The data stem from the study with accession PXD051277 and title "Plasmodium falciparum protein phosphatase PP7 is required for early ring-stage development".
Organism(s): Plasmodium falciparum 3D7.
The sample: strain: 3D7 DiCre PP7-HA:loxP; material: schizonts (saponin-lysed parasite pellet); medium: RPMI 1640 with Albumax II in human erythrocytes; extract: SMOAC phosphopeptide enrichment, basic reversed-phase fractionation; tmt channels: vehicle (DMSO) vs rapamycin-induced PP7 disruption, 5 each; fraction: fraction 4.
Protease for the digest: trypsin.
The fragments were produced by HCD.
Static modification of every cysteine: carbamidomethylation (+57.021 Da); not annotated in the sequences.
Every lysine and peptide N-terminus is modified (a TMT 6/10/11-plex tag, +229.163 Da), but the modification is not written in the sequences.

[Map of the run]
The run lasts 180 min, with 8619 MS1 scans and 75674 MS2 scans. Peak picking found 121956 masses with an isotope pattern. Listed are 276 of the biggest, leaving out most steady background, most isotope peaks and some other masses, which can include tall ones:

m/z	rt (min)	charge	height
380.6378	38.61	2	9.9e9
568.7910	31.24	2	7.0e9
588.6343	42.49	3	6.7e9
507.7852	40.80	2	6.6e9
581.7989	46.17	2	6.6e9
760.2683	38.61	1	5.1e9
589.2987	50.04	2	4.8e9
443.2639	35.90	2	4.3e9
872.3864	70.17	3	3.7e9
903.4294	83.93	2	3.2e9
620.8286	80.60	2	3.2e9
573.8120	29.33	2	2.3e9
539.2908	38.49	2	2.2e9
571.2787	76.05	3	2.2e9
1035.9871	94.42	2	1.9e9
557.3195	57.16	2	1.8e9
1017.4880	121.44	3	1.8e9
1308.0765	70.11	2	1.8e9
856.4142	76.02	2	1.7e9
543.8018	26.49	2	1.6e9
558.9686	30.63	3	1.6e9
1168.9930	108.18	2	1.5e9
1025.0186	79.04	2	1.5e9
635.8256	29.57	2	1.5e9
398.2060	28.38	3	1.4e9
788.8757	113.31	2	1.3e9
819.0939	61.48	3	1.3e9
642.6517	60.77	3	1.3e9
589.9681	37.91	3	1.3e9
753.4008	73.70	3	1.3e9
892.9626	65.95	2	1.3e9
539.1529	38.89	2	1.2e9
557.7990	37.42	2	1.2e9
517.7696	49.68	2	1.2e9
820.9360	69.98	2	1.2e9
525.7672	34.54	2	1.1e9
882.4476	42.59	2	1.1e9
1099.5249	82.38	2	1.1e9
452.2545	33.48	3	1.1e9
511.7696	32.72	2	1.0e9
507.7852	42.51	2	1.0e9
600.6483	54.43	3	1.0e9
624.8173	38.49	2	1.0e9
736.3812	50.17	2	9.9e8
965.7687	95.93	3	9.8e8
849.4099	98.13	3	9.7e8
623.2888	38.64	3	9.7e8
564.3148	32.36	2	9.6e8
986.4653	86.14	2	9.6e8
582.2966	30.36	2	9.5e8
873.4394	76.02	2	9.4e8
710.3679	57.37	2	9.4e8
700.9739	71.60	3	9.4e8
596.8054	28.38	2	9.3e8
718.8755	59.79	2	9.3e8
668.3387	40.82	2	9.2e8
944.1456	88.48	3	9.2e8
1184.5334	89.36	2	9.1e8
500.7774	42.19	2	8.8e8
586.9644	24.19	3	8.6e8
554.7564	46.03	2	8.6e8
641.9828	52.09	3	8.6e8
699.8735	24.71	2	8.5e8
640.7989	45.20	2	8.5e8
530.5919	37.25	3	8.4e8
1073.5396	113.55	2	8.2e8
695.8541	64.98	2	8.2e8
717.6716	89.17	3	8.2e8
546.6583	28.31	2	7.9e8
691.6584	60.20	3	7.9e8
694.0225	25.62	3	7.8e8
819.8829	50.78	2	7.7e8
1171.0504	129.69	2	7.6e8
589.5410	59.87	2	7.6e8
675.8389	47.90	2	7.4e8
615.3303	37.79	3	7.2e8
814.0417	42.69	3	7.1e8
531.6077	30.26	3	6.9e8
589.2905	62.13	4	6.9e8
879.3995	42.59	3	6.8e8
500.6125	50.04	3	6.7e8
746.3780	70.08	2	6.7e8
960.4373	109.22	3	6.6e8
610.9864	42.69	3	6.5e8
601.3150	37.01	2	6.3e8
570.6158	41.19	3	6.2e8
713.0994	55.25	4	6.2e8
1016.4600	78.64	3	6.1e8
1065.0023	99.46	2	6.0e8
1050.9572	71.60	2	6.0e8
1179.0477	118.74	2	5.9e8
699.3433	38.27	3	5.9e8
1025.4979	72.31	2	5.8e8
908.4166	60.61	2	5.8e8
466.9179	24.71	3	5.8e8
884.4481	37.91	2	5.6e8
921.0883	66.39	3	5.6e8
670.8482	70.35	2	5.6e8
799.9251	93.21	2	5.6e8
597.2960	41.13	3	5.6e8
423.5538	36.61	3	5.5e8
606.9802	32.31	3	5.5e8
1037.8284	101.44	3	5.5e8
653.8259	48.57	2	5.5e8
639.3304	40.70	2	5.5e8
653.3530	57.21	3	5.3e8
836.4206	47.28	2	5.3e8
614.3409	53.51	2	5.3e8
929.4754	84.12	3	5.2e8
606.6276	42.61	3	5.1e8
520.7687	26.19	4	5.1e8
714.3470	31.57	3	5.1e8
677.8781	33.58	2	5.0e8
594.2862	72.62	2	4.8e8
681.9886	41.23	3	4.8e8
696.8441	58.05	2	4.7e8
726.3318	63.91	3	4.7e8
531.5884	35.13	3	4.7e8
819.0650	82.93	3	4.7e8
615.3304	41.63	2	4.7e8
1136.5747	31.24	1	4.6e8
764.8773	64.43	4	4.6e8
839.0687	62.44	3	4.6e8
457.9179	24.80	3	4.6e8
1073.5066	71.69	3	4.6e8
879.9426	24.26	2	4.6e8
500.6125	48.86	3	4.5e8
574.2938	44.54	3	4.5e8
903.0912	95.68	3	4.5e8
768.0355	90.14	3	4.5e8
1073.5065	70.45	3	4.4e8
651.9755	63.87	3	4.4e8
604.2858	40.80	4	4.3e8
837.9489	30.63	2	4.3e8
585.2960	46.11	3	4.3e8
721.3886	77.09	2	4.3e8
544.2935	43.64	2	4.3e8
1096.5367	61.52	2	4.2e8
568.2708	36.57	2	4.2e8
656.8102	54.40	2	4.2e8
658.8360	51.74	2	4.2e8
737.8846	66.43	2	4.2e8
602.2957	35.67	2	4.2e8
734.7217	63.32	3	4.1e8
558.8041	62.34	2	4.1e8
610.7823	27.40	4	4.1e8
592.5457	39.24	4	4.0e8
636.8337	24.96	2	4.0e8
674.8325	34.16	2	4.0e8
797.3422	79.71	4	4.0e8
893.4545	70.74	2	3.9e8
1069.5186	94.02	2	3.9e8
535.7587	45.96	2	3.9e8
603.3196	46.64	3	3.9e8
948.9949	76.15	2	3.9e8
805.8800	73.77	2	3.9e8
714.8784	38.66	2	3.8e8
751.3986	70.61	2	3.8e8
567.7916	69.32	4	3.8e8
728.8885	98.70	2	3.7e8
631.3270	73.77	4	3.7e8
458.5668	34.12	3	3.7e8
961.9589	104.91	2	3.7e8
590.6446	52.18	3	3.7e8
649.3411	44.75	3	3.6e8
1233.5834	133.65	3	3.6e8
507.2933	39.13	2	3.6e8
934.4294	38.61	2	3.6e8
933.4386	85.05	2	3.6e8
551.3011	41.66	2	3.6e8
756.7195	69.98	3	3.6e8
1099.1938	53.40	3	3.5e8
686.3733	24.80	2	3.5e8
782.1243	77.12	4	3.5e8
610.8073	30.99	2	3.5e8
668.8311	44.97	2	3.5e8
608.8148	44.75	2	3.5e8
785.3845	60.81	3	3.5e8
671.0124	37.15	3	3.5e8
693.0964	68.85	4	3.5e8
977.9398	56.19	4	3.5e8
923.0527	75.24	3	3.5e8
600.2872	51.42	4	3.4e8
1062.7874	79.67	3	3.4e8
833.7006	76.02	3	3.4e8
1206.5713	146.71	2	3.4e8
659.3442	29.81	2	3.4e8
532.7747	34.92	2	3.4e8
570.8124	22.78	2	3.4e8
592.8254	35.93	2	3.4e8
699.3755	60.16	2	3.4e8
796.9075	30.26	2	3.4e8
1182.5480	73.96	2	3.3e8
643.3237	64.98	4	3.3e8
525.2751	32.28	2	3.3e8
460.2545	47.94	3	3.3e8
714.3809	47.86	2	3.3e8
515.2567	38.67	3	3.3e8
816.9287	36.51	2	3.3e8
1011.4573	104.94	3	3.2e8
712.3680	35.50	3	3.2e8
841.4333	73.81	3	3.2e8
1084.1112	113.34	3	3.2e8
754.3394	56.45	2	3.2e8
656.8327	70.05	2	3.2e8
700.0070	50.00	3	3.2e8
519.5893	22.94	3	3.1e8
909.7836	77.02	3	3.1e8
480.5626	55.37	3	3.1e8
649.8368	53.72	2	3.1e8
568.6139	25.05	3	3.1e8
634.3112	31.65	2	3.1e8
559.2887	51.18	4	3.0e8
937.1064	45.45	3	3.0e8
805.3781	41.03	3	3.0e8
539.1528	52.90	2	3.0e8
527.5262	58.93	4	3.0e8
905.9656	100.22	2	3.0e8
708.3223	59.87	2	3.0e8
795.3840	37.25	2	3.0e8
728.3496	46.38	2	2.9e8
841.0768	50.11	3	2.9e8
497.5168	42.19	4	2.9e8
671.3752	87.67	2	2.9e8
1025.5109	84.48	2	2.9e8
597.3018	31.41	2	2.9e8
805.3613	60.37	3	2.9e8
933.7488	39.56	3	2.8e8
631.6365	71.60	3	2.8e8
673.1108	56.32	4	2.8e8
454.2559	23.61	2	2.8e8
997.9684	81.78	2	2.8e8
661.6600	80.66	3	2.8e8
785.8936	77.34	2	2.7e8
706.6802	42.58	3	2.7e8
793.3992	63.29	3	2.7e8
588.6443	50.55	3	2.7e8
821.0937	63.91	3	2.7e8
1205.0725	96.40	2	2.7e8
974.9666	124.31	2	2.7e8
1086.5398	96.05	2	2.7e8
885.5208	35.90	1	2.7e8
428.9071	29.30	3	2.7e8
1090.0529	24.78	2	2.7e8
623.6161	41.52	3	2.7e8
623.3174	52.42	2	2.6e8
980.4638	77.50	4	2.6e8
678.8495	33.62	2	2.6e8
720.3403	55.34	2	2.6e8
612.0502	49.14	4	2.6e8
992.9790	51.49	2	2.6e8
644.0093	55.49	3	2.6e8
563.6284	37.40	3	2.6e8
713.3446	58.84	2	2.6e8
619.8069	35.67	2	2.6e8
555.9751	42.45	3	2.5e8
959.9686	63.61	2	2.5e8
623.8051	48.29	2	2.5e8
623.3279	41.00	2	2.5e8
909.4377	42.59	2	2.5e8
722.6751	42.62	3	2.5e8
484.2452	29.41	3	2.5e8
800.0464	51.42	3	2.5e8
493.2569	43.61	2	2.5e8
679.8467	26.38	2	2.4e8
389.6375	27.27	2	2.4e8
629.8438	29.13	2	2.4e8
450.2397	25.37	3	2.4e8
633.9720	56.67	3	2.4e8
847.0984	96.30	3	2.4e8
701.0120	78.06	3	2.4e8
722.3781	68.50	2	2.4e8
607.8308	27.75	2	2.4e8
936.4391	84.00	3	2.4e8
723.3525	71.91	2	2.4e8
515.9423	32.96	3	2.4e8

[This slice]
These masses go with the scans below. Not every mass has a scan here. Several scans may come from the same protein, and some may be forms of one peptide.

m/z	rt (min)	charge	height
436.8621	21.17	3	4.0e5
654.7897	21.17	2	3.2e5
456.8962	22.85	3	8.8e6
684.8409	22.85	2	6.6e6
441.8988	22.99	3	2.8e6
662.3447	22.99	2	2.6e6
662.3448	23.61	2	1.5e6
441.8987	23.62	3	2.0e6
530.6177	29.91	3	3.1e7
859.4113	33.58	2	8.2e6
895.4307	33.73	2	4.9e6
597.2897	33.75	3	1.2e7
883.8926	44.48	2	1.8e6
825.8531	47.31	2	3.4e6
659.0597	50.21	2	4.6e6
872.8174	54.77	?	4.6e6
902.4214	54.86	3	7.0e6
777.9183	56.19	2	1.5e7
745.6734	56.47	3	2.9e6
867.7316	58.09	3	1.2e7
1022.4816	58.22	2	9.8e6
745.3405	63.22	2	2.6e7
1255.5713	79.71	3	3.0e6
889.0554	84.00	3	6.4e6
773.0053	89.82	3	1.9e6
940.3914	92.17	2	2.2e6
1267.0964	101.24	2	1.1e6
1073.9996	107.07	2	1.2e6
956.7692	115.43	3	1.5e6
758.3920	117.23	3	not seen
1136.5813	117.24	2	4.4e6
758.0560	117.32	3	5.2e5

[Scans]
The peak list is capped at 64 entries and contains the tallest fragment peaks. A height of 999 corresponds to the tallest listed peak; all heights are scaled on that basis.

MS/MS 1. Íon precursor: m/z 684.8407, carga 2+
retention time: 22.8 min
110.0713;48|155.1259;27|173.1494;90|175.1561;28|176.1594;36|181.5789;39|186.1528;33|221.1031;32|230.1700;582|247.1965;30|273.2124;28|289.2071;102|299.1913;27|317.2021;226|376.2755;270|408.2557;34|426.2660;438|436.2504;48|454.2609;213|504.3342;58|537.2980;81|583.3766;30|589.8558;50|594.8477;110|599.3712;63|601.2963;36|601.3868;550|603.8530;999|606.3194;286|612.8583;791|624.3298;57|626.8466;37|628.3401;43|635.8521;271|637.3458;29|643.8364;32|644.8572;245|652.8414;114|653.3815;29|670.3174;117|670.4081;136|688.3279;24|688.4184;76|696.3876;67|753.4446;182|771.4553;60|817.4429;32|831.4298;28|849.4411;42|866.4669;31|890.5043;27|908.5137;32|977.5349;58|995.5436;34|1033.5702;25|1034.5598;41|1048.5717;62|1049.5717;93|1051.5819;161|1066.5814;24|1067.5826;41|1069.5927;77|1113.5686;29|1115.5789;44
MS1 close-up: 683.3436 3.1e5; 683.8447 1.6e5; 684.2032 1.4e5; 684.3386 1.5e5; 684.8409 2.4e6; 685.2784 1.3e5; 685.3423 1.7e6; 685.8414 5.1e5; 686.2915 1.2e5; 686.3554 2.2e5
Peak assignments:
376.2755,y1
504.3342,y2
601.3868,y3
317.2021,b1
454.2609,b2
601.2963,b3
583.3766,y3-H2O
670.4081,y4-H3PO4
817.4429,y5-H3PO4
436.2504,b2-H2O
537.2980,b3-CH4SO
670.3174,b4-H3PO4
289.2071,a1
426.2660,a2
635.8521,prec-H3PO4(2+)
652.8414,prec-CH4SO(2+)
110.0713,immonium H
230.1700,tag ion
Top candidate: SHM(ox)S(ph)PQK 99%

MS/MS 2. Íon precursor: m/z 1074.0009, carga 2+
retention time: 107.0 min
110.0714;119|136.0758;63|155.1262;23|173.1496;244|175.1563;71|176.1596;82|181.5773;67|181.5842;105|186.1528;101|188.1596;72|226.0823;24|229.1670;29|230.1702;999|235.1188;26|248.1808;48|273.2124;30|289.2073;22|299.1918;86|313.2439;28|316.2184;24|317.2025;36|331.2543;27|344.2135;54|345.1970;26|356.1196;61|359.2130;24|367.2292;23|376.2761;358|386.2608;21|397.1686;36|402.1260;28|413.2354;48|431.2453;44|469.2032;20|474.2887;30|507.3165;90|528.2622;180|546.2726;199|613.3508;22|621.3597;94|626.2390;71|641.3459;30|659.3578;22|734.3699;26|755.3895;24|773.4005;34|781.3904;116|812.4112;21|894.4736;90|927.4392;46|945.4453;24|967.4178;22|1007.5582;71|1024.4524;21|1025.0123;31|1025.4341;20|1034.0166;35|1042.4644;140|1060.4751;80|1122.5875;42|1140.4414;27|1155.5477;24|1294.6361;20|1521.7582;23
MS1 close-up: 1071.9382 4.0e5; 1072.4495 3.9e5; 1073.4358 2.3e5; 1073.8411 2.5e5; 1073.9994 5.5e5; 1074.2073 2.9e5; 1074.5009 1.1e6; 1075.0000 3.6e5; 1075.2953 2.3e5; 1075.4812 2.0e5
Peak assignments:
376.2761,y1
507.3165,y2
621.3597,y3
781.3904,y4
894.4736,y5
1007.5582,y6
1122.5875,y7
1294.6361,y9
1521.7582,y11
397.1686,b1
626.2390,b3
1140.4414,b8
413.2354,b2-H3PO4
528.2622,b3-H3PO4
641.3459,b4-H3PO4
755.3895,b5-H3PO4
812.4112,b6-H3PO4
927.4392,b7-H3PO4
1042.4644,b8-H3PO4
1155.5477,b9-H3PO4
1025.0123,prec-H3PO4(2+)
402.1260,internal NGDD
230.1702,tag ion
Top candidate: S(ph)NDINGDDILCNMK 99%

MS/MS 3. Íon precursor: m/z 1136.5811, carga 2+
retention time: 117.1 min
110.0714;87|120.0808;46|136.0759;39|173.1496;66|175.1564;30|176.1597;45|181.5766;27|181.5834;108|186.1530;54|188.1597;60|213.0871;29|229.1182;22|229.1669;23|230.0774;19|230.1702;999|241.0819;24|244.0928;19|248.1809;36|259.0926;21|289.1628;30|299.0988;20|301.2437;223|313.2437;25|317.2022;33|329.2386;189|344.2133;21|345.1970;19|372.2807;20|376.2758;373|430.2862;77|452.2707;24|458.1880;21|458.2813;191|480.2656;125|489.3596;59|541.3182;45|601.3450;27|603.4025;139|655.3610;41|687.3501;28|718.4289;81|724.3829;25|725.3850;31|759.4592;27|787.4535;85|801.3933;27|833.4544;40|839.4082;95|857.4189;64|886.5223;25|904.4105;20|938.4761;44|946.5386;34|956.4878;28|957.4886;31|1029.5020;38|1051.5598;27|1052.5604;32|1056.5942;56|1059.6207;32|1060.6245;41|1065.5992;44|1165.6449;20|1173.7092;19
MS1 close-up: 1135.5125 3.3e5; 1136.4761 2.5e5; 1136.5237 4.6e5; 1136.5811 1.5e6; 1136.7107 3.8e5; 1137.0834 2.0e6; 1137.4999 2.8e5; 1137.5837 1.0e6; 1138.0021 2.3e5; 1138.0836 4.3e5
Peak assignments:
376.2758,y1
489.3596,y2
603.4025,y3
718.4289,y4
833.4544,y5
946.5386,y6
1059.6207,y7
329.2386,b1
458.2813,b2
541.3182,b3-CH4SO
655.3610,b4-CH4SO
301.2437,a1
430.2862,a2
458.1880,internal LDDN
230.1702,tag ion
1060.6245,y7 isotope
Top candidate: VEM(ox)NS(ph)DVILLDDNIK 99%

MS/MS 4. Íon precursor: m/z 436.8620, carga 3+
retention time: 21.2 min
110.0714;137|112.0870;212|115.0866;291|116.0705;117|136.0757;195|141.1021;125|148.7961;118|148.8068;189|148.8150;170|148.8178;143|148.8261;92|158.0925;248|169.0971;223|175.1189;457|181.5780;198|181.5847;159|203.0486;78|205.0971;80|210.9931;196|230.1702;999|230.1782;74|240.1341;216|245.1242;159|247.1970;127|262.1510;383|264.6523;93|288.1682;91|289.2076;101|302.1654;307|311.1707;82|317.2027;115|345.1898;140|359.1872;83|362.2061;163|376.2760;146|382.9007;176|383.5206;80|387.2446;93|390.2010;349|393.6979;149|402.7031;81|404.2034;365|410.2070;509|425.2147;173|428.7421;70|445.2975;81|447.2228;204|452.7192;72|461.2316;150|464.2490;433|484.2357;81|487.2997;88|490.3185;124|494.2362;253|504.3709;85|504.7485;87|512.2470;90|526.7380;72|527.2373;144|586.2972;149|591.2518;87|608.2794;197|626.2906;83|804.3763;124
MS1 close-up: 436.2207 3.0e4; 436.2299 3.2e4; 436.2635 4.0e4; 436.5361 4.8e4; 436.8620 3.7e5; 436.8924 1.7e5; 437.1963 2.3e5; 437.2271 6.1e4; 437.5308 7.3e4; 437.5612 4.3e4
Peak assignments:
175.1189,y1
262.1510,y2
425.2147,y3
390.2010,b1
447.2228,b2
302.1654,b3(2+)
359.1872,b4(2+)
158.0925,y1-NH3
245.1242,y2-NH3
494.2362,y4-H3PO4
608.2794,y5-H3PO4
586.2972,b3-NH3
393.6979,b5-H3PO4(2+)
362.2061,a1
404.2034,prec-H3PO4(3+)
112.0870,immonium R-NH3
136.0757,immonium Y
230.1702,tag ion
Top candidate: CGRNS(ph)YSR 99%

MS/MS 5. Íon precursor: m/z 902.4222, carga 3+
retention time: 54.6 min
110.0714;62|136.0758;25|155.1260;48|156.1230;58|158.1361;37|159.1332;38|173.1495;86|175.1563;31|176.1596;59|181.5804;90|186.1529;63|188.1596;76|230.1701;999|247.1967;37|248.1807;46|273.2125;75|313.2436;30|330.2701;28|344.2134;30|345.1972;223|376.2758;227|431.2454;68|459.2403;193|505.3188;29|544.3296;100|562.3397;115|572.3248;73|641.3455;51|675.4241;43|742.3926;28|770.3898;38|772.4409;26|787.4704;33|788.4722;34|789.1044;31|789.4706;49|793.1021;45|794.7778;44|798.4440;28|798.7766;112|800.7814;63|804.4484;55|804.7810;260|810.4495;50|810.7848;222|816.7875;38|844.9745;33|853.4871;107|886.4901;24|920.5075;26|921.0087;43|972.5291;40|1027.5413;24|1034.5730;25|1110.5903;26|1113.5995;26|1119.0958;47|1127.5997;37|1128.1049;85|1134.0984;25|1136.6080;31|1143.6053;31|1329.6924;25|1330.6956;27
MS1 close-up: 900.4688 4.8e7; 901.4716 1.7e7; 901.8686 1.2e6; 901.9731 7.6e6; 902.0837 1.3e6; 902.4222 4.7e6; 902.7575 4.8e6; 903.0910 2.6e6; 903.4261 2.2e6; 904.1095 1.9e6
Peak assignments:
376.2758,y1
505.3188,y2
562.3397,y3
675.4241,y4
789.4706,y5
345.1972,b1
459.2403,b2
572.3248,b3
772.4409,y5-NH3
886.4901,y6-NH3
972.5291,y7-H3PO4
641.3455,b4-H3PO4
770.3898,b5-H3PO4
431.2454,a2
544.3296,a3
230.1701,tag ion
Top candidate: DNIS(ph)ES(ph)SKRS(ph)NNIGEK 35%; alternatively DNIS(ph)ESS(ph)KRS(ph)NNIGEK 35%; alternatively DNIS(ph)ES(ph)S(ph)KRSNNIGEK 20%; alternatively DNISES(ph)S(ph)KRS(ph)NNIGEK 10%

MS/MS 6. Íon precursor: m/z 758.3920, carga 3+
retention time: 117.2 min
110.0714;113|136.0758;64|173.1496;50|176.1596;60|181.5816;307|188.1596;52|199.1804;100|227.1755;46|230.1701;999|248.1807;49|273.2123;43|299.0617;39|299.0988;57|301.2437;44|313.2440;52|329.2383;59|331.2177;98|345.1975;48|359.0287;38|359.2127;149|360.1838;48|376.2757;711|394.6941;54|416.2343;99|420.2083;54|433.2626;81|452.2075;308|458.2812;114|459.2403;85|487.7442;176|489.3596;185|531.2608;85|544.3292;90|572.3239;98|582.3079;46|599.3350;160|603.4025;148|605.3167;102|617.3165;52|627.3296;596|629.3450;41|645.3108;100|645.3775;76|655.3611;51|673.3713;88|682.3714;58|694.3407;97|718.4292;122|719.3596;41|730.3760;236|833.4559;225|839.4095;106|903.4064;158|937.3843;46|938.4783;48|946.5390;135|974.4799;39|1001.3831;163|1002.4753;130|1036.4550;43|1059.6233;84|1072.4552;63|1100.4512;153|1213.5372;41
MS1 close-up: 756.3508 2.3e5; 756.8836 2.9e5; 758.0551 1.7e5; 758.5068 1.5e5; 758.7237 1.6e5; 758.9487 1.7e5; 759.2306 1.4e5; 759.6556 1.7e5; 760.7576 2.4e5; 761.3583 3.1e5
Peak assignments:
376.2757,y1
489.3596,y2
603.4025,y3
718.4292,y4
833.4559,y5
946.5390,y6
1059.6233,y7
329.2383,b1
458.2812,b2
605.3167,b3
719.3596,b4
1001.3831,b6
1100.4512,b7
1213.5372,b8
655.3611,b4-CH4SO
903.4064,b6-H3PO4
937.3843,b6-CH4SO
1002.4753,b7-H3PO4
1036.4550,b7-CH4SO
301.2437,a1
1072.4552,a7
230.1701,tag ion
Top candidate: VEM(ox)NS(ph)DVILLDDNIK as its M+1 isotope 99%

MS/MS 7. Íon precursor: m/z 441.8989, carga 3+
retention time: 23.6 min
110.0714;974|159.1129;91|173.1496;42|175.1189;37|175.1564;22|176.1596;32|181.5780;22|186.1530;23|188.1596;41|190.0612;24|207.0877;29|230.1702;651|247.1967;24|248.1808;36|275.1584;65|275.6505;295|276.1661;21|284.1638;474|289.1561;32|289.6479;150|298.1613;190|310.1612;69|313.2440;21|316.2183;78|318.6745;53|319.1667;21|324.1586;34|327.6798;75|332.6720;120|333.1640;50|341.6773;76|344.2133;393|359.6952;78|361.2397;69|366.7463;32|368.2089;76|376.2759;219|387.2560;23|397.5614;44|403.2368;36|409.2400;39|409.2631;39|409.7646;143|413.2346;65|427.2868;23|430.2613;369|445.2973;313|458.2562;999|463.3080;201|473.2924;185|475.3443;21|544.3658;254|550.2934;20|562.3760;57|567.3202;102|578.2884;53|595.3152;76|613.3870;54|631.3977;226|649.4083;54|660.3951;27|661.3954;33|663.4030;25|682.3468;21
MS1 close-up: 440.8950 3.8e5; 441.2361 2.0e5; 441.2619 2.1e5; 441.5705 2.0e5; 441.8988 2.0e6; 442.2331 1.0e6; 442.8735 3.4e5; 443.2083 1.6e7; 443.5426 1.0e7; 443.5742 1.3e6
Peak assignments:
376.2759,y1
463.3080,y2
562.3760,y3
344.2133,b1
458.2562,b2
595.3152,b3
298.1613,b3(2+)
445.2973,y2-H2O
544.3658,y3-H2O
631.3977,y4-H3PO4
578.2884,b3-NH3
289.1561,b3-H2O(2+)
289.6479,b3-NH3(2+)
332.6720,b4-H3PO4(2+)
316.2183,a1
430.2613,a2
567.3202,a3
409.2400,prec-H3PO4(3+)
110.0714,immonium H
230.1702,tag ion
Top candidate: NNHS(ph)VSK 85%; alternatively NNHSVS(ph)K 10%

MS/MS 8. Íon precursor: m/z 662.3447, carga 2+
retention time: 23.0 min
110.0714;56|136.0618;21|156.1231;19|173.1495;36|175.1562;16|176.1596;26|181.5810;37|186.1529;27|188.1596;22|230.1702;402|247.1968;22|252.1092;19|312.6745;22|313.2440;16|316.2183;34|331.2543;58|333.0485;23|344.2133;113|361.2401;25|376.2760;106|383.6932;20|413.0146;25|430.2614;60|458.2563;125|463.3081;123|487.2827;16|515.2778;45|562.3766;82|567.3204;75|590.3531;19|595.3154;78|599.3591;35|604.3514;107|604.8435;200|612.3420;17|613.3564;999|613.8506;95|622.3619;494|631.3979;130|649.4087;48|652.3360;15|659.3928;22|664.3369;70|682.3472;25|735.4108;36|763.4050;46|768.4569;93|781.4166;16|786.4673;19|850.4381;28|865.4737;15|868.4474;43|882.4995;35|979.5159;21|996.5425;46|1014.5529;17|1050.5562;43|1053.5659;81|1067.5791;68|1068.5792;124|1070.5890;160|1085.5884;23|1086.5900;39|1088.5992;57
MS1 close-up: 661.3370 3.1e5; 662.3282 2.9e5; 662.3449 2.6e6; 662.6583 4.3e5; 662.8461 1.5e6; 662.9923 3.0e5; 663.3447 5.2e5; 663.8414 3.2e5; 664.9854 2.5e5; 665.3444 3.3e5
Same neutral mass as scan 7, in a different charge state. Recurring here: scan 7's b1, b2, b3, y1, y2 and y3.
Peak assignments:
376.2760,y1
463.3081,y2
562.3766,y3
344.2133,b1
458.2563,b2
595.3154,b3
631.3979,y4-H3PO4
768.4569,y5-H3PO4
882.4995,y6-H3PO4
664.3369,b4-H3PO4
763.4050,b5-H3PO4
850.4381,b6-H3PO4
316.2183,a1
430.2614,a2
567.3204,a3
613.3564,prec-H3PO4(2+)
252.1092,internal NH
110.0714,immonium H
230.1702,tag ion
Top candidate: NNHS(ph)VSK 99%

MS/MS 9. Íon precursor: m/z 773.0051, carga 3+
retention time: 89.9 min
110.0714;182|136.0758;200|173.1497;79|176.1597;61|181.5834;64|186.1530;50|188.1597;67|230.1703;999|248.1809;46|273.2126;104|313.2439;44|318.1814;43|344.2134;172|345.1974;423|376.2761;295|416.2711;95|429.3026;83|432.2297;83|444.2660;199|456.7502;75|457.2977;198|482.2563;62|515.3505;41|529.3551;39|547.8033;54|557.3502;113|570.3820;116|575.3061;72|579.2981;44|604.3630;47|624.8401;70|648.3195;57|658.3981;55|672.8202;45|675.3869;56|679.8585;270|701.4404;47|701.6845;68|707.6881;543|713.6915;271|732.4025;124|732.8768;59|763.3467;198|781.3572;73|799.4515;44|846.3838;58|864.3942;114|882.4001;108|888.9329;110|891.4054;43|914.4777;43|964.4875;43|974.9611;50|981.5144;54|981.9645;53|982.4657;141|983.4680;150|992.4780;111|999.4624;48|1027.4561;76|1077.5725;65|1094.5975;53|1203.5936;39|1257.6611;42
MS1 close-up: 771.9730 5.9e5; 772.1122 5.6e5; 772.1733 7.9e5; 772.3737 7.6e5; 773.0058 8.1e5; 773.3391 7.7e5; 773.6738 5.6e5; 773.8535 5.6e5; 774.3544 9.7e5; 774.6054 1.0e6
Peak assignments:
376.2761,y1
456.7502,y5(2+)
345.1974,b1
432.2297,b2
579.2981,b3
515.3505,y2-NH3
675.3869,y3-NH3
732.4025,y4-NH3
981.5144,y6-H3PO4
1094.5975,y7-H3PO4
547.8033,y7-H3PO4(2+)
1257.6611,y8-H3PO4
679.8585,y9-H3PO4(2+)
648.3195,b4-H3PO4
763.3467,b5-H3PO4
864.3942,b6-H3PO4
1027.4561,b7-H3PO4
136.0758,immonium Y
230.1703,tag ion
Top candidate: DSFS(ph)DTYIS(ph)YGCRK 75%; alternatively DSFSDT(ph)YIS(ph)YGCRK 25%

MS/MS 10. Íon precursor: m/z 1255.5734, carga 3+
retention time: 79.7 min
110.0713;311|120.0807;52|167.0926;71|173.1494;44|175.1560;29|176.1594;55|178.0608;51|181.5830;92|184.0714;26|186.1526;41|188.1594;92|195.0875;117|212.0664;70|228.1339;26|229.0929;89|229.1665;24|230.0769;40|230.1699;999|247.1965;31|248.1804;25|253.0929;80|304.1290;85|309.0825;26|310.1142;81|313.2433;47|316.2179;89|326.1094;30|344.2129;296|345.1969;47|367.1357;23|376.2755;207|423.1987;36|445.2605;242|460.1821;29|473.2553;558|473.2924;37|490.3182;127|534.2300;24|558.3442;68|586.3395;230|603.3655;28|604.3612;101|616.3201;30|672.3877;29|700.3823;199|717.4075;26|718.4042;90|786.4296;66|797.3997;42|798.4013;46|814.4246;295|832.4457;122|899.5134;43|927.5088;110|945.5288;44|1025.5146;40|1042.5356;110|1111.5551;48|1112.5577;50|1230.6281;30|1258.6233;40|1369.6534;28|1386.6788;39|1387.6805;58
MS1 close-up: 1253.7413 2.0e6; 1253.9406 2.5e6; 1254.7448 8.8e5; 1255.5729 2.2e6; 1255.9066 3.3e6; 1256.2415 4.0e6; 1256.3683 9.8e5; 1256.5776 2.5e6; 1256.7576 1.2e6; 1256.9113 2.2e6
Peak assignments:
376.2755,y1
490.3182,y2
604.3612,y3
718.4042,y4
832.4457,y5
945.5288,y6
344.2129,b1
473.2553,b2
586.3395,b3
700.3823,b4
814.4246,b5
927.5088,b6
1042.5356,b7
473.2924,y2-NH3
797.3997,b5-NH3
1025.5146,b7-NH3
1111.5551,b8-H3PO4
1258.6233,b9-H3PO4
1386.6788,b10-H3PO4
316.2179,a1
445.2605,a2
558.3442,a3
672.3877,a4
786.4296,a5
899.5134,a6
167.0926,internal GH-CO
195.0875,internal GH
228.1339,internal IN
229.0929,internal NN
230.0769,internal DN
253.0929,internal HD
310.1142,internal GHD
367.1357,internal HDN
423.1987,internal IGHD
110.0713,immonium H
120.0807,immonium F
230.1699,tag ion
1112.5577,b8-H3PO4 isotope
1387.6805,b10-H3PO4 isotope
Top candidate: NEINNLDS(ph)FQIGHDNNNNNDNNINNNNK 99%

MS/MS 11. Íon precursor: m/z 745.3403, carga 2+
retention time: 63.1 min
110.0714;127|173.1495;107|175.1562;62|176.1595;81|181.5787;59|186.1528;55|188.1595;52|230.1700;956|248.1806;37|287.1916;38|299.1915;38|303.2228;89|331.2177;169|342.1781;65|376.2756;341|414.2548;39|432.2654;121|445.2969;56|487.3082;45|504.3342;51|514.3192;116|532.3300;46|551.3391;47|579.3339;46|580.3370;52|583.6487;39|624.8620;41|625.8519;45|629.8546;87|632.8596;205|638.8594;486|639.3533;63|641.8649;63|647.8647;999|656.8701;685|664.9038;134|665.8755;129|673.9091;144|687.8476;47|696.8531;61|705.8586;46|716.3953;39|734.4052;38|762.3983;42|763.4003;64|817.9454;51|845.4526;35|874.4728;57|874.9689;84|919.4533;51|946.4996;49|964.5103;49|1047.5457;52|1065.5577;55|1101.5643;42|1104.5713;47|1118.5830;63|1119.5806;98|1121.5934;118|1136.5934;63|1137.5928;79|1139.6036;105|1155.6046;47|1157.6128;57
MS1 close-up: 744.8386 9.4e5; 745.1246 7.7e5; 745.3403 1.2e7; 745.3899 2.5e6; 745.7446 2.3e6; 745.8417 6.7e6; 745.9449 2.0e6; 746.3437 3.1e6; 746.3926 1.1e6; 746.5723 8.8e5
Peak assignments:
376.2756,y1
331.2177,b1
432.2654,b2
579.3339,b3
445.2969,y2-H3PO4
532.3300,y3-H3PO4
414.2548,b2-H2O
762.3983,b5-H3PO4
303.2228,a1
551.3391,a3
230.1700,tag ion
Top candidate: TTFS(ph)NSS(ph)K 80%; alternatively TTFS(ph)NS(ph)SK 5%

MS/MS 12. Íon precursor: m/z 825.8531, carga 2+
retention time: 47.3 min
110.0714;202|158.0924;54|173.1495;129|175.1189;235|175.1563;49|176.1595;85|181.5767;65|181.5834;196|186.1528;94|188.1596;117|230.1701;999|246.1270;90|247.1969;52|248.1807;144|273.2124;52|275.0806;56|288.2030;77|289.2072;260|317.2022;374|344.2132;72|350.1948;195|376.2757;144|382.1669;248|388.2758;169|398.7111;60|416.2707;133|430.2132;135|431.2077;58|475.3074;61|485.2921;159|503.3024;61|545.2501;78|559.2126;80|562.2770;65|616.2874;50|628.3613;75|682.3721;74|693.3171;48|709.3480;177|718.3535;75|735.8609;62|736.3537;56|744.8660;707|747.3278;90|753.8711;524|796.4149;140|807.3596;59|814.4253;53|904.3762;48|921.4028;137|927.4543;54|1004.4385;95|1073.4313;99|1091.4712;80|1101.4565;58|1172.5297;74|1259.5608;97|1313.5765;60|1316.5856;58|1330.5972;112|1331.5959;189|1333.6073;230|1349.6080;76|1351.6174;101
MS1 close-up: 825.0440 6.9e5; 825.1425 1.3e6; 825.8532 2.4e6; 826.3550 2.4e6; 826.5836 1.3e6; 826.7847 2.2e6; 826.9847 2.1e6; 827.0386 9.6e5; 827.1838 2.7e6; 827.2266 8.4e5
Peak assignments:
175.1189,y1
288.2030,y2
562.2770,y4
693.3171,y5
807.3596,y6
921.4028,y7
317.2022,b1
416.2707,b2
158.0924,y1-NH3
431.2077,y3-NH3
545.2501,y4-NH3
904.3762,y7-NH3
1004.4385,y8-CH4SO
485.2921,b3-H3PO4
289.2072,a1
388.2758,a2
230.1701,tag ion
Top candidate: SVS(ph)M(ox)NNMNCIR 99%

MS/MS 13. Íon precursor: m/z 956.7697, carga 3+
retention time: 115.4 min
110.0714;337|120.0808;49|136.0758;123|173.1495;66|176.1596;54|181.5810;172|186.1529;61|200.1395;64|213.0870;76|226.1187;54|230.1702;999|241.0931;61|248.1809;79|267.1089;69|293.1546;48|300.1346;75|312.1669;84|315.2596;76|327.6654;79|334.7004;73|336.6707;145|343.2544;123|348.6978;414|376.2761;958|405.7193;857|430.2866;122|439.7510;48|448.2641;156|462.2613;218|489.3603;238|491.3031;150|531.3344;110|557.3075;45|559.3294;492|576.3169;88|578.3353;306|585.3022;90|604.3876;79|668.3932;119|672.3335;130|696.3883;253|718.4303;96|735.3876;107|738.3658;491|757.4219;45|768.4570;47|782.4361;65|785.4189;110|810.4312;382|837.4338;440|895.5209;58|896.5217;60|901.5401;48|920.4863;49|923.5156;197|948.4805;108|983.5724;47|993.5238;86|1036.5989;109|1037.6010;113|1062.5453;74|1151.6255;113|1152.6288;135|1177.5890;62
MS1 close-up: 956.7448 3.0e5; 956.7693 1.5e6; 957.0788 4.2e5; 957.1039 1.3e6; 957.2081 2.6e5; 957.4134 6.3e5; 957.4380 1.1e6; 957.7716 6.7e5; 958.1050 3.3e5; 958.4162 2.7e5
Peak assignments:
376.2761,y1
491.3031,y2
578.3353,y3
738.3658,y4
837.4338,y5
993.5238,y7
343.2544,b1
430.2866,b2
559.3294,b3
696.3883,b4
348.6978,b4(2+)
810.4312,b5
405.7193,b5(2+)
923.5156,b6
462.2613,b6(2+)
1036.5989,b7
1151.6255,b8
576.3169,b8(2+)
1062.5453,y8-H3PO4
315.2596,a1
531.3344,a3
668.3932,a4
782.4361,a5
895.5209,a6
267.1089,internal EH
110.0714,immonium H
120.0808,immonium F
230.1702,tag ion
896.5217,a6 isotope
1037.6010,b7 isotope
1152.6288,b8 isotope
Top candidate: ISEHNILDES(ph)FNS(ph)GVVCSDK 99%

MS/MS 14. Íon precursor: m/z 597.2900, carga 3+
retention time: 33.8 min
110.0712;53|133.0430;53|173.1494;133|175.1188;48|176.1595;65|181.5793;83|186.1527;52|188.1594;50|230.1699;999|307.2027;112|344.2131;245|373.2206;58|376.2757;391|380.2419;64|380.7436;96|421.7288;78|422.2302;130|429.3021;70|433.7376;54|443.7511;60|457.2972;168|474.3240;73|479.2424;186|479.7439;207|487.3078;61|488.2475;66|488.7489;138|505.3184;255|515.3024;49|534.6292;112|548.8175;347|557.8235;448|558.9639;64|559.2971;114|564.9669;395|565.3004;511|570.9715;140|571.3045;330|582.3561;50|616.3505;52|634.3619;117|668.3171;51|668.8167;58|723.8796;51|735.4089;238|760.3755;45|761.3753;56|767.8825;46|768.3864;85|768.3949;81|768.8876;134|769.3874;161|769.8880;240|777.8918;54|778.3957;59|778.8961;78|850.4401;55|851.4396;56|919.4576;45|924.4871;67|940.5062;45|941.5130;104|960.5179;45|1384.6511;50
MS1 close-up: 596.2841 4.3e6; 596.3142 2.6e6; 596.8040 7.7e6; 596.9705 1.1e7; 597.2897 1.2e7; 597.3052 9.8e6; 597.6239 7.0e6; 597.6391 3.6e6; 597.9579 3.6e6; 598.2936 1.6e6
Peak assignments:
376.2757,y1
505.3184,y2
634.3619,y3
735.4089,y4
850.4401,y5
344.2131,b1
457.2972,b2
307.2027,b3(2+)
487.3078,y2-H2O
616.3505,y3-H2O
919.4576,y6-H3PO4
421.7288,b5-H3PO4(2+)
479.2424,b6-H3PO4(2+)
429.3021,a2
133.0430,immonium C(cam)
230.1699,tag ion
479.7439,b6-H3PO4(2+) isotope
851.4396,y5 isotope
Top candidate: NLRCS(ph)DTEEK 99%

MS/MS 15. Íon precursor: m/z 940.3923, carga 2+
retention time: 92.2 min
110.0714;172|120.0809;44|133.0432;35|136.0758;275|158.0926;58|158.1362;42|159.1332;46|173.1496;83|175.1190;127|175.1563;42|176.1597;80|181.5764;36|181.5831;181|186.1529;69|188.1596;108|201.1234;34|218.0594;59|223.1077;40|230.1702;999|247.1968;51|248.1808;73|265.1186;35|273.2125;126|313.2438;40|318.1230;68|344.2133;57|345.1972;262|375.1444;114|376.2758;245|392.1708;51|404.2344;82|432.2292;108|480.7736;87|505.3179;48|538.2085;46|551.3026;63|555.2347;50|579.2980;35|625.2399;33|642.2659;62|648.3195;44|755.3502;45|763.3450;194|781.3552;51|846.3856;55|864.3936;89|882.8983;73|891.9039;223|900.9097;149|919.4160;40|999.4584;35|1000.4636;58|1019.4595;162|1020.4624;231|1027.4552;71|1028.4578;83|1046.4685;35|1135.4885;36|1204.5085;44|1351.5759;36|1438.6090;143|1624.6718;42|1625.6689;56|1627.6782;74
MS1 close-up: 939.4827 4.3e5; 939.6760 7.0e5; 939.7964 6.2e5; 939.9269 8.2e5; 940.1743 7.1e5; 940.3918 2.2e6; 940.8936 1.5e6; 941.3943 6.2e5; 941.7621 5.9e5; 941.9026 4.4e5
Peak assignments:
175.1190,y1
392.1708,y3
555.2347,y4
642.2659,y5
755.3502,y6
1019.4595,y8
345.1972,b1
432.2292,b2
579.2980,b3
158.0926,y1-NH3
318.1230,y2-NH3
375.1444,y3-NH3
538.2085,y4-NH3
625.2399,y5-NH3
648.3195,b4-H3PO4
763.3450,b5-H3PO4
864.3936,b6-H3PO4
1027.4552,b7-H3PO4
404.2344,a2
551.3026,a3
120.0809,immonium F
133.0432,immonium C(cam)
136.0758,immonium Y
230.1702,tag ion
1028.4578,b7-H3PO4 isotope
Top candidate: DSFS(ph)DTYISYGCR 95%

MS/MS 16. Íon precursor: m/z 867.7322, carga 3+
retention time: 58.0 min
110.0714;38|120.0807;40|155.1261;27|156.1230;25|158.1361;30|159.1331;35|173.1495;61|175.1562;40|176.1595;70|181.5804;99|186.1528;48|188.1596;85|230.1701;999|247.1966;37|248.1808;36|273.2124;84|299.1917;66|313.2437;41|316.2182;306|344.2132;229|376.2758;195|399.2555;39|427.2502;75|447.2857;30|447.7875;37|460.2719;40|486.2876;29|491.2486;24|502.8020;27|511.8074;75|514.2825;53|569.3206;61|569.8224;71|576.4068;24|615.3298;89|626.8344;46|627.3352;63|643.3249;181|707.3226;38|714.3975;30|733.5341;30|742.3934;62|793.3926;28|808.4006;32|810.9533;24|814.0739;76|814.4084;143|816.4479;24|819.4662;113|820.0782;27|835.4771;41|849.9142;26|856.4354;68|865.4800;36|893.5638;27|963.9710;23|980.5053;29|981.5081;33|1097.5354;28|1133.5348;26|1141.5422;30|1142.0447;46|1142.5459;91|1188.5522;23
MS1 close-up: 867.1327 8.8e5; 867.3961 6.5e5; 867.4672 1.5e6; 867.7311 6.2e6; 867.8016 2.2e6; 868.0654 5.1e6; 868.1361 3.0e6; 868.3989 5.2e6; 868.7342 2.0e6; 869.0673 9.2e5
Peak assignments:
376.2758,y1
733.5341,y2
893.5638,y3
447.2857,y3(2+)
511.8074,y4(2+)
569.3206,y5(2+)
626.8344,y6(2+)
344.2132,b1
491.2486,b2
707.3226,b4
502.8020,y4-H2O(2+)
427.2502,b2-CH4SO
514.2825,b3-CH4SO
643.3249,b4-CH4SO
742.3934,b5-CH4SO
856.4354,b6-CH4SO
316.2182,a1
120.0807,immonium F
230.1701,tag ion
569.8224,y5(2+) isotope
627.3352,y6(2+) isotope
Top candidate: NM(ox)SEVNFS(ph)DDDECKK 90%; alternatively NM(ox)S(ph)EVNFSDDDECKK 5%

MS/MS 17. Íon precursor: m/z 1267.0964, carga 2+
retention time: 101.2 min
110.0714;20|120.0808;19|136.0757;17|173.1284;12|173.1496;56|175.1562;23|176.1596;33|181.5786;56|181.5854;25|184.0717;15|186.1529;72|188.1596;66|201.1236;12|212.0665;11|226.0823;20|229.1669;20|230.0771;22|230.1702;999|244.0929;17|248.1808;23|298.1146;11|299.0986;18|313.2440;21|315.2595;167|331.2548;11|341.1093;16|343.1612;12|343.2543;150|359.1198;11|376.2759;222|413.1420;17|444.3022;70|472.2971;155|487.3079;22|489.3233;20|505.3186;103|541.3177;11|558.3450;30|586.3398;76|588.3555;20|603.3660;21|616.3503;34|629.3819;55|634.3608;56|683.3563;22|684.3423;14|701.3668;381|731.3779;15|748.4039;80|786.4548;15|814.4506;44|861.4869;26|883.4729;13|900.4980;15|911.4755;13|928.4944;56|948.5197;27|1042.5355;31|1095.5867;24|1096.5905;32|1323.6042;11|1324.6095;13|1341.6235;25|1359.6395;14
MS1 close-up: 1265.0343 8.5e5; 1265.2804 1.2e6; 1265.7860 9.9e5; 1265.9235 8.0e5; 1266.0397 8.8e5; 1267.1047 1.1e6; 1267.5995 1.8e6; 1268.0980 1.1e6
Peak assignments:
376.2759,y1
505.3186,y2
634.3608,y3
748.4039,y4
861.4869,y5
948.5197,y6
1095.5867,y7
343.2543,b1
472.2971,b2
586.3398,b3
701.3668,b4
814.4506,b5
928.4944,b6
1042.5355,b7
487.3079,y2-H2O
616.3503,y3-H2O
731.3779,y4-NH3
683.3563,b4-H2O
684.3423,b4-NH3
911.4755,b6-NH3
315.2595,a1
444.3022,a2
558.3450,a3
786.4548,a5
900.4980,a6
173.1284,internal SI-CO
201.1236,internal SI
226.0823,internal EN-H2O
230.0771,internal ND
244.0929,internal EN
341.1093,internal END-H2O
343.1612,internal NDL
359.1198,internal END
120.0808,immonium F
230.1702,tag ion
1096.5905,y7 isotope
Top candidate: LENDLNNS(ph)NDFSINEEK 99%

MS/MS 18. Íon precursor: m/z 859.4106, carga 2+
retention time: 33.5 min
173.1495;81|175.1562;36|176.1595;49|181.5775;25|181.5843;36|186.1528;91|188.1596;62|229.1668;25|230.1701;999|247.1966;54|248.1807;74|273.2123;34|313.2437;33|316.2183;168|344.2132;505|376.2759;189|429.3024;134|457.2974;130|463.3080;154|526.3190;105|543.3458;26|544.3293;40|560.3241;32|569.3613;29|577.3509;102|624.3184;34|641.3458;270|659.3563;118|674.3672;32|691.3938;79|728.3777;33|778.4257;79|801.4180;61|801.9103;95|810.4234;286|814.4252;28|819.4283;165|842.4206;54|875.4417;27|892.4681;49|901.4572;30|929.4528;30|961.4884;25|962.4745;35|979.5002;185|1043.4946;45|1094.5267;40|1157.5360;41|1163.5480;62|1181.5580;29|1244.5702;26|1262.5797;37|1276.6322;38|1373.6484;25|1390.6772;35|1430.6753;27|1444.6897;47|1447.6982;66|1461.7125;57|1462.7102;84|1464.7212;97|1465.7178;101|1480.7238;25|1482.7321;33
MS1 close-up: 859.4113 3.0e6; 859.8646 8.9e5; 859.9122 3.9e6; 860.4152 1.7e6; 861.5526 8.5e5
Peak assignments:
376.2759,y1
463.3080,y2
577.3509,y3
691.3938,y4
778.4257,y5
892.4681,y6
979.5002,y7
1094.5267,y8
344.2132,b1
457.2974,b2
560.3241,y3-NH3
674.3672,y4-NH3
875.4417,y6-NH3
961.4884,y7-H2O
962.4745,y7-NH3
1163.5480,y9-H3PO4
1276.6322,y10-H3PO4
526.3190,b3-H3PO4
641.3458,b4-H3PO4
728.3777,b5-H3PO4
842.4206,b6-H3PO4
929.4528,b7-H3PO4
1043.4946,b8-H3PO4
1157.5360,b9-H3PO4
1244.5702,b10-H3PO4
316.2183,a1
429.3024,a2
810.4234,prec-H3PO4(2+)
230.1701,tag ion
Top candidate: NLS(ph)DSNSNNSK 90%; alternatively NLSDS(ph)NSNNSK 10%

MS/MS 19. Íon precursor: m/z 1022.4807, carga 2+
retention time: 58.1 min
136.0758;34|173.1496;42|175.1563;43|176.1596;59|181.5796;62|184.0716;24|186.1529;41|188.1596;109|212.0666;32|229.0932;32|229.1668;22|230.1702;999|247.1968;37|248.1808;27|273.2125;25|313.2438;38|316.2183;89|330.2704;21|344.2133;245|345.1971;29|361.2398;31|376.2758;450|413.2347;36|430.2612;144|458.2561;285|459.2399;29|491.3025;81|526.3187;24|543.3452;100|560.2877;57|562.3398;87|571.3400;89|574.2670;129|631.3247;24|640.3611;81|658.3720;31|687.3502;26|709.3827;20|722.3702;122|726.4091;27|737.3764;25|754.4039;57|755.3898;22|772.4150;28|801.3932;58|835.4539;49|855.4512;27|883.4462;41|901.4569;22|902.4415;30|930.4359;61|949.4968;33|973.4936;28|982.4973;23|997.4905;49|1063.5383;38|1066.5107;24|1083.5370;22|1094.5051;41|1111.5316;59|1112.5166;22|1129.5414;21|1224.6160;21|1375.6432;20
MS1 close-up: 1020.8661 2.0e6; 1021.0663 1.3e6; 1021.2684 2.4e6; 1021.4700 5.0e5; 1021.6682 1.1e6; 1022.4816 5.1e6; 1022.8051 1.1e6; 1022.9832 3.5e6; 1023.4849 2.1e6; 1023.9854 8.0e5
Peak assignments:
376.2758,y1
491.3025,y2
562.3398,y3
722.3702,y4
835.4539,y5
949.4968,y6
1063.5383,y7
344.2133,b1
458.2561,b2
571.3400,b3
1375.6432,y10-H3PO4
640.3611,b4-H3PO4
754.4039,b5-H3PO4
883.4462,b6-H3PO4
997.4905,b7-H3PO4
1111.5316,b8-H3PO4
1224.6160,b9-H3PO4
316.2183,a1
430.2612,a2
543.3452,a3
973.4936,prec-H3PO4(2+)
229.0932,internal NN
230.1702,tag ion
Top candidate: NNLS(ph)NENNLCADK 99%

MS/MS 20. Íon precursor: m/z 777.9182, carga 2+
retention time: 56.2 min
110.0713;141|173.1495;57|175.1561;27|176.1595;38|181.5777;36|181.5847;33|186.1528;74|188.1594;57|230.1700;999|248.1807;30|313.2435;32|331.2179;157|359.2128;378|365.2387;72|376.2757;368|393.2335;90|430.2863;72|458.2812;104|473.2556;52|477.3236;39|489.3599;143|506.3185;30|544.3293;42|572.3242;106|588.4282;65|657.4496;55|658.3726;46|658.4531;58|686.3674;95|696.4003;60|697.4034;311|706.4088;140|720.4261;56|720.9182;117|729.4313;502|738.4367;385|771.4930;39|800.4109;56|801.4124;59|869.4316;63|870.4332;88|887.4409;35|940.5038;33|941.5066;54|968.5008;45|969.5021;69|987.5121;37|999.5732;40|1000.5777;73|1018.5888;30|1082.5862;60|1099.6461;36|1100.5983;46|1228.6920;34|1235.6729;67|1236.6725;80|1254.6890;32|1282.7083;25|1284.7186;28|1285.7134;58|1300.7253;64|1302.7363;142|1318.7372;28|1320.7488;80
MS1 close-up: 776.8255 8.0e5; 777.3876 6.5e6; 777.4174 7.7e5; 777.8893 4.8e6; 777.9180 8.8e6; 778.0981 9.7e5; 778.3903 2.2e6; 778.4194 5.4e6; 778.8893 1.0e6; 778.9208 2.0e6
Peak assignments:
376.2757,y1
489.3599,y2
588.4282,y3
359.2128,b1
458.2812,b2
572.3242,b3
686.3674,b4
800.4109,b5
657.4496,y4-H3PO4
771.4930,y5-H3PO4
999.5732,y7-H3PO4
869.4316,b6-H3PO4
968.5008,b7-H3PO4
331.2179,a1
430.2863,a2
544.3293,a3
658.3726,a4
230.1700,tag ion
Top candidate: EVNNNS(ph)VLK 99%

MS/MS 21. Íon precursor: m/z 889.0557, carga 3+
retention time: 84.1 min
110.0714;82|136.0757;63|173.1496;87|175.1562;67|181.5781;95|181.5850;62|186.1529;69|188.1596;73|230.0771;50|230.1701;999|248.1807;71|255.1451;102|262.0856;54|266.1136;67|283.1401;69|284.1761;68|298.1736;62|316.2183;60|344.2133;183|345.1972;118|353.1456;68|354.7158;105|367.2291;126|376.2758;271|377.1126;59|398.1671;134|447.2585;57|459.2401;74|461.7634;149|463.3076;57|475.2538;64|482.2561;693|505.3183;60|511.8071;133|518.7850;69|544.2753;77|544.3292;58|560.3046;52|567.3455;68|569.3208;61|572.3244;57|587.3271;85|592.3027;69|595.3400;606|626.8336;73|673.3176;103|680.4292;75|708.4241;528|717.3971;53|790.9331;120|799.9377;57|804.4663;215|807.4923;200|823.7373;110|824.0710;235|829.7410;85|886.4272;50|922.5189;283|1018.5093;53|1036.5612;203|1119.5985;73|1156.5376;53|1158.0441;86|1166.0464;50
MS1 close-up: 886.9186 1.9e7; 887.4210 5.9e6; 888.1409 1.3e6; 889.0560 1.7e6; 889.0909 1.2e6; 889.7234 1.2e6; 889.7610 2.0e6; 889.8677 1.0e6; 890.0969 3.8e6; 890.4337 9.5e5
Relative to scan 16, this peptide measures about 63.97 Da heavier. Shared peaks include scan 16's b1, y1, y4(2+), y5(2+) and y6(2+).
Peak assignments:
376.2758,y1
511.8071,y4(2+)
569.3208,y5(2+)
626.8336,y6(2+)
344.2133,b1
475.2538,b2
544.2753,b3-H3PO4
673.3176,b4-H3PO4
886.4272,b6-H3PO4
316.2183,a1
447.2585,a2
230.1701,tag ion
Top candidate: NMS(ph)EVNFS(ph)DDDECKK 90%

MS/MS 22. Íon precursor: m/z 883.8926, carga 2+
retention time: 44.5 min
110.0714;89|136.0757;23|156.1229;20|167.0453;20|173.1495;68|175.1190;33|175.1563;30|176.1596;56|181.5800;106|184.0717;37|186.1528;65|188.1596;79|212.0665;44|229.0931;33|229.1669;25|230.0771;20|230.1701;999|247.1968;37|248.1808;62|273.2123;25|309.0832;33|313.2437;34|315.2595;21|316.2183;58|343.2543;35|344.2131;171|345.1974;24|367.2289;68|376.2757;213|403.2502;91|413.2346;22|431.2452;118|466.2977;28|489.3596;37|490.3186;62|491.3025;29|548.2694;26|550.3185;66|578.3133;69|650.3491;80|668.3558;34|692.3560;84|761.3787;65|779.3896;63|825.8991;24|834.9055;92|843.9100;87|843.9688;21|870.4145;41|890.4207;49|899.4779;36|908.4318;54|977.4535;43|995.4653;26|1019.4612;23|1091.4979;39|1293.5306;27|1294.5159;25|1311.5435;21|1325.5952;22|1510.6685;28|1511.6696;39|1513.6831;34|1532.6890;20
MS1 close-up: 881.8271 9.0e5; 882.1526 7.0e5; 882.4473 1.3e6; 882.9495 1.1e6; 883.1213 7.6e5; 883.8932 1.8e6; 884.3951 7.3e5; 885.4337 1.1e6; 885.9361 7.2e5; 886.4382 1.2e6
Peak assignments:
376.2757,y1
490.3186,y2
650.3491,y3
779.3896,y4
908.4318,y5
344.2131,b1
431.2452,b2
578.3133,b3
692.3560,b4
977.4535,y6-H3PO4
1091.4979,y7-H3PO4
1325.5952,y9-H3PO4
413.2346,b2-H2O
761.3787,b5-H3PO4
890.4207,b6-H3PO4
1019.4612,b7-H3PO4
1293.5306,b9-H3PO4
316.2183,a1
403.2502,a2
550.3185,a3
834.9055,prec-H3PO4(2+)
230.1701,tag ion
Top candidate: NSFNS(ph)EECNK 99%

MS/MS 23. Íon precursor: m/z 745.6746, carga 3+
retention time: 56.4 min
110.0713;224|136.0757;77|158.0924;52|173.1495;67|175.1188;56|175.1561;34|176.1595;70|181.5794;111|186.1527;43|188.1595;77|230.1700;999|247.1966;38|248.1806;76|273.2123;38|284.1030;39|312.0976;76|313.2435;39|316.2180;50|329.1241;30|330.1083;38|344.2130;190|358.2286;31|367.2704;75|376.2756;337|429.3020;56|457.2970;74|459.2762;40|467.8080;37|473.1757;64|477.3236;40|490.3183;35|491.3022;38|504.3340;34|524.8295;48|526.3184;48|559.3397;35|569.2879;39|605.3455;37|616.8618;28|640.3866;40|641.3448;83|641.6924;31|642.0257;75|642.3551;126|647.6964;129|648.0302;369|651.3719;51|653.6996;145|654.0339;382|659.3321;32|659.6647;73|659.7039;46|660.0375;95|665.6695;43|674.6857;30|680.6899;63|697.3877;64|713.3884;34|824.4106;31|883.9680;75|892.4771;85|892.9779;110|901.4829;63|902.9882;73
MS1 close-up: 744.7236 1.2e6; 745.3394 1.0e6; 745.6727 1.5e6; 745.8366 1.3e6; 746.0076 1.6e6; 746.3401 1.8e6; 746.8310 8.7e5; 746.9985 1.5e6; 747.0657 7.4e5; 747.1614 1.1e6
Relative to scan 18, the neutral mass is about 517.20 Da heavier. Recurring here: that scan's b1, b2 and y1.
Peak assignments:
376.2756,y1
367.2704,y2(2+)
467.8080,y4(2+)
524.8295,y5(2+)
344.2130,b1
457.2970,b2
559.3397,y6-H3PO4(2+)
526.3184,b3-H3PO4
641.3448,b4-H3PO4
316.2180,a1
429.3020,a2
230.1700,tag ion
Top candidate: NLS(ph)DS(ph)NS(ph)NNSKK 95%

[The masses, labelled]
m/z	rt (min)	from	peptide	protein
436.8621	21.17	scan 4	CGRNS(ph)YSR	SET1
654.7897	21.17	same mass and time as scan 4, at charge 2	CGRNS(ph)YSR	SET1
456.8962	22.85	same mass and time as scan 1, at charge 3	SHM(ox)S(ph)PQK	SET1
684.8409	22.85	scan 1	SHM(ox)S(ph)PQK	SET1
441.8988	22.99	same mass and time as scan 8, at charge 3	NNHS(ph)VSK	Crossover junction endonuclease MUS81 (Q8IKY1)
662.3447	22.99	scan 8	NNHS(ph)VSK	Crossover junction endonuclease MUS81 (Q8IKY1)
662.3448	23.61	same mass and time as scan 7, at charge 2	NNHS(ph)VSK (site uncertain)	Crossover junction endonuclease MUS81 (Q8IKY1)
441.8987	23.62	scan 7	NNHS(ph)VSK (site uncertain)	Crossover junction endonuclease MUS81 (Q8IKY1)
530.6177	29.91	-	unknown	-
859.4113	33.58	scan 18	NLS(ph)DSNSNNSK (site uncertain)	SET1
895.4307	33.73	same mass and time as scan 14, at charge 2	NLRCS(ph)DTEEK	Crossover junction endonuclease MUS81 (Q8IKY1)
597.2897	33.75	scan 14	NLRCS(ph)DTEEK	Crossover junction endonuclease MUS81 (Q8IKY1)
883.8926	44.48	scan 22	NSFNS(ph)EECNK	SET1
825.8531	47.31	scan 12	SVS(ph)M(ox)NNMNCIR	SET1
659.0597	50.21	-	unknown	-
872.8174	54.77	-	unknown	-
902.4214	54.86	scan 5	DNIS(ph)ES(ph)SKRS(ph)NNIGEK (site uncertain)	SET1
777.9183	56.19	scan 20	EVNNNS(ph)VLK	SET1
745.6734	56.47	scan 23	NLS(ph)DS(ph)NS(ph)NNSKK	SET1
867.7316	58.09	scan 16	NM(ox)SEVNFS(ph)DDDECKK (site uncertain)	SET1
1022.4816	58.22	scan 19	NNLS(ph)NENNLCADK	SET1
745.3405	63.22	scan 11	TTFS(ph)NSS(ph)K (site uncertain)	SET1
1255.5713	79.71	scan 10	NEINNLDS(ph)FQIGHDNNNNNDNNINNNNK	SET1
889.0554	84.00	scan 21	NMS(ph)EVNFS(ph)DDDECKK	SET1
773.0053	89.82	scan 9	DSFS(ph)DTYIS(ph)YGCRK (site uncertain)	SET1
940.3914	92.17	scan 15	DSFS(ph)DTYISYGCR	SET1
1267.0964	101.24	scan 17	LENDLNNS(ph)NDFSINEEK	SET1
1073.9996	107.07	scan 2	S(ph)NDINGDDILCNMK	SET1
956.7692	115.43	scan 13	ISEHNILDES(ph)FNS(ph)GVVCSDK	SET1
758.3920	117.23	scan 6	VEM(ox)NS(ph)DVILLDDNIK as its M+1 isotope	SET1
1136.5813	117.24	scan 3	VEM(ox)NS(ph)DVILLDDNIK	SET1
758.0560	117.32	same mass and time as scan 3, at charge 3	VEM(ox)NS(ph)DVILLDDNIK	SET1

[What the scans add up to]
- Scans 1, 2, 3, 4, 5, 6, 9, 10, 11, 12, 13, 15, 16, 17, 18, 19, 20, 21, 22 and 23: 18 peptides of Putative histone-lysine N-methyltransferase 1 (SET1, C6KTD2). These scans cover residues 263-276, 307-314, 728-742, 746-761, 865-876, 1243-1250, 1294-1306, 1940-1967, 2688-2697, 2745-2761, 2925-2939, 2965-2984, 3016-3024, 3087-3093, 3516-3529 and 3599-3609 of its 6753 residues.
- Scans 7, 8 and 14: 2 peptides of Crossover junction endonuclease MUS81 (PF3D7_1449400, Q8IKY1). These scans cover residues 384-393 and 943-949 of its 1271 residues.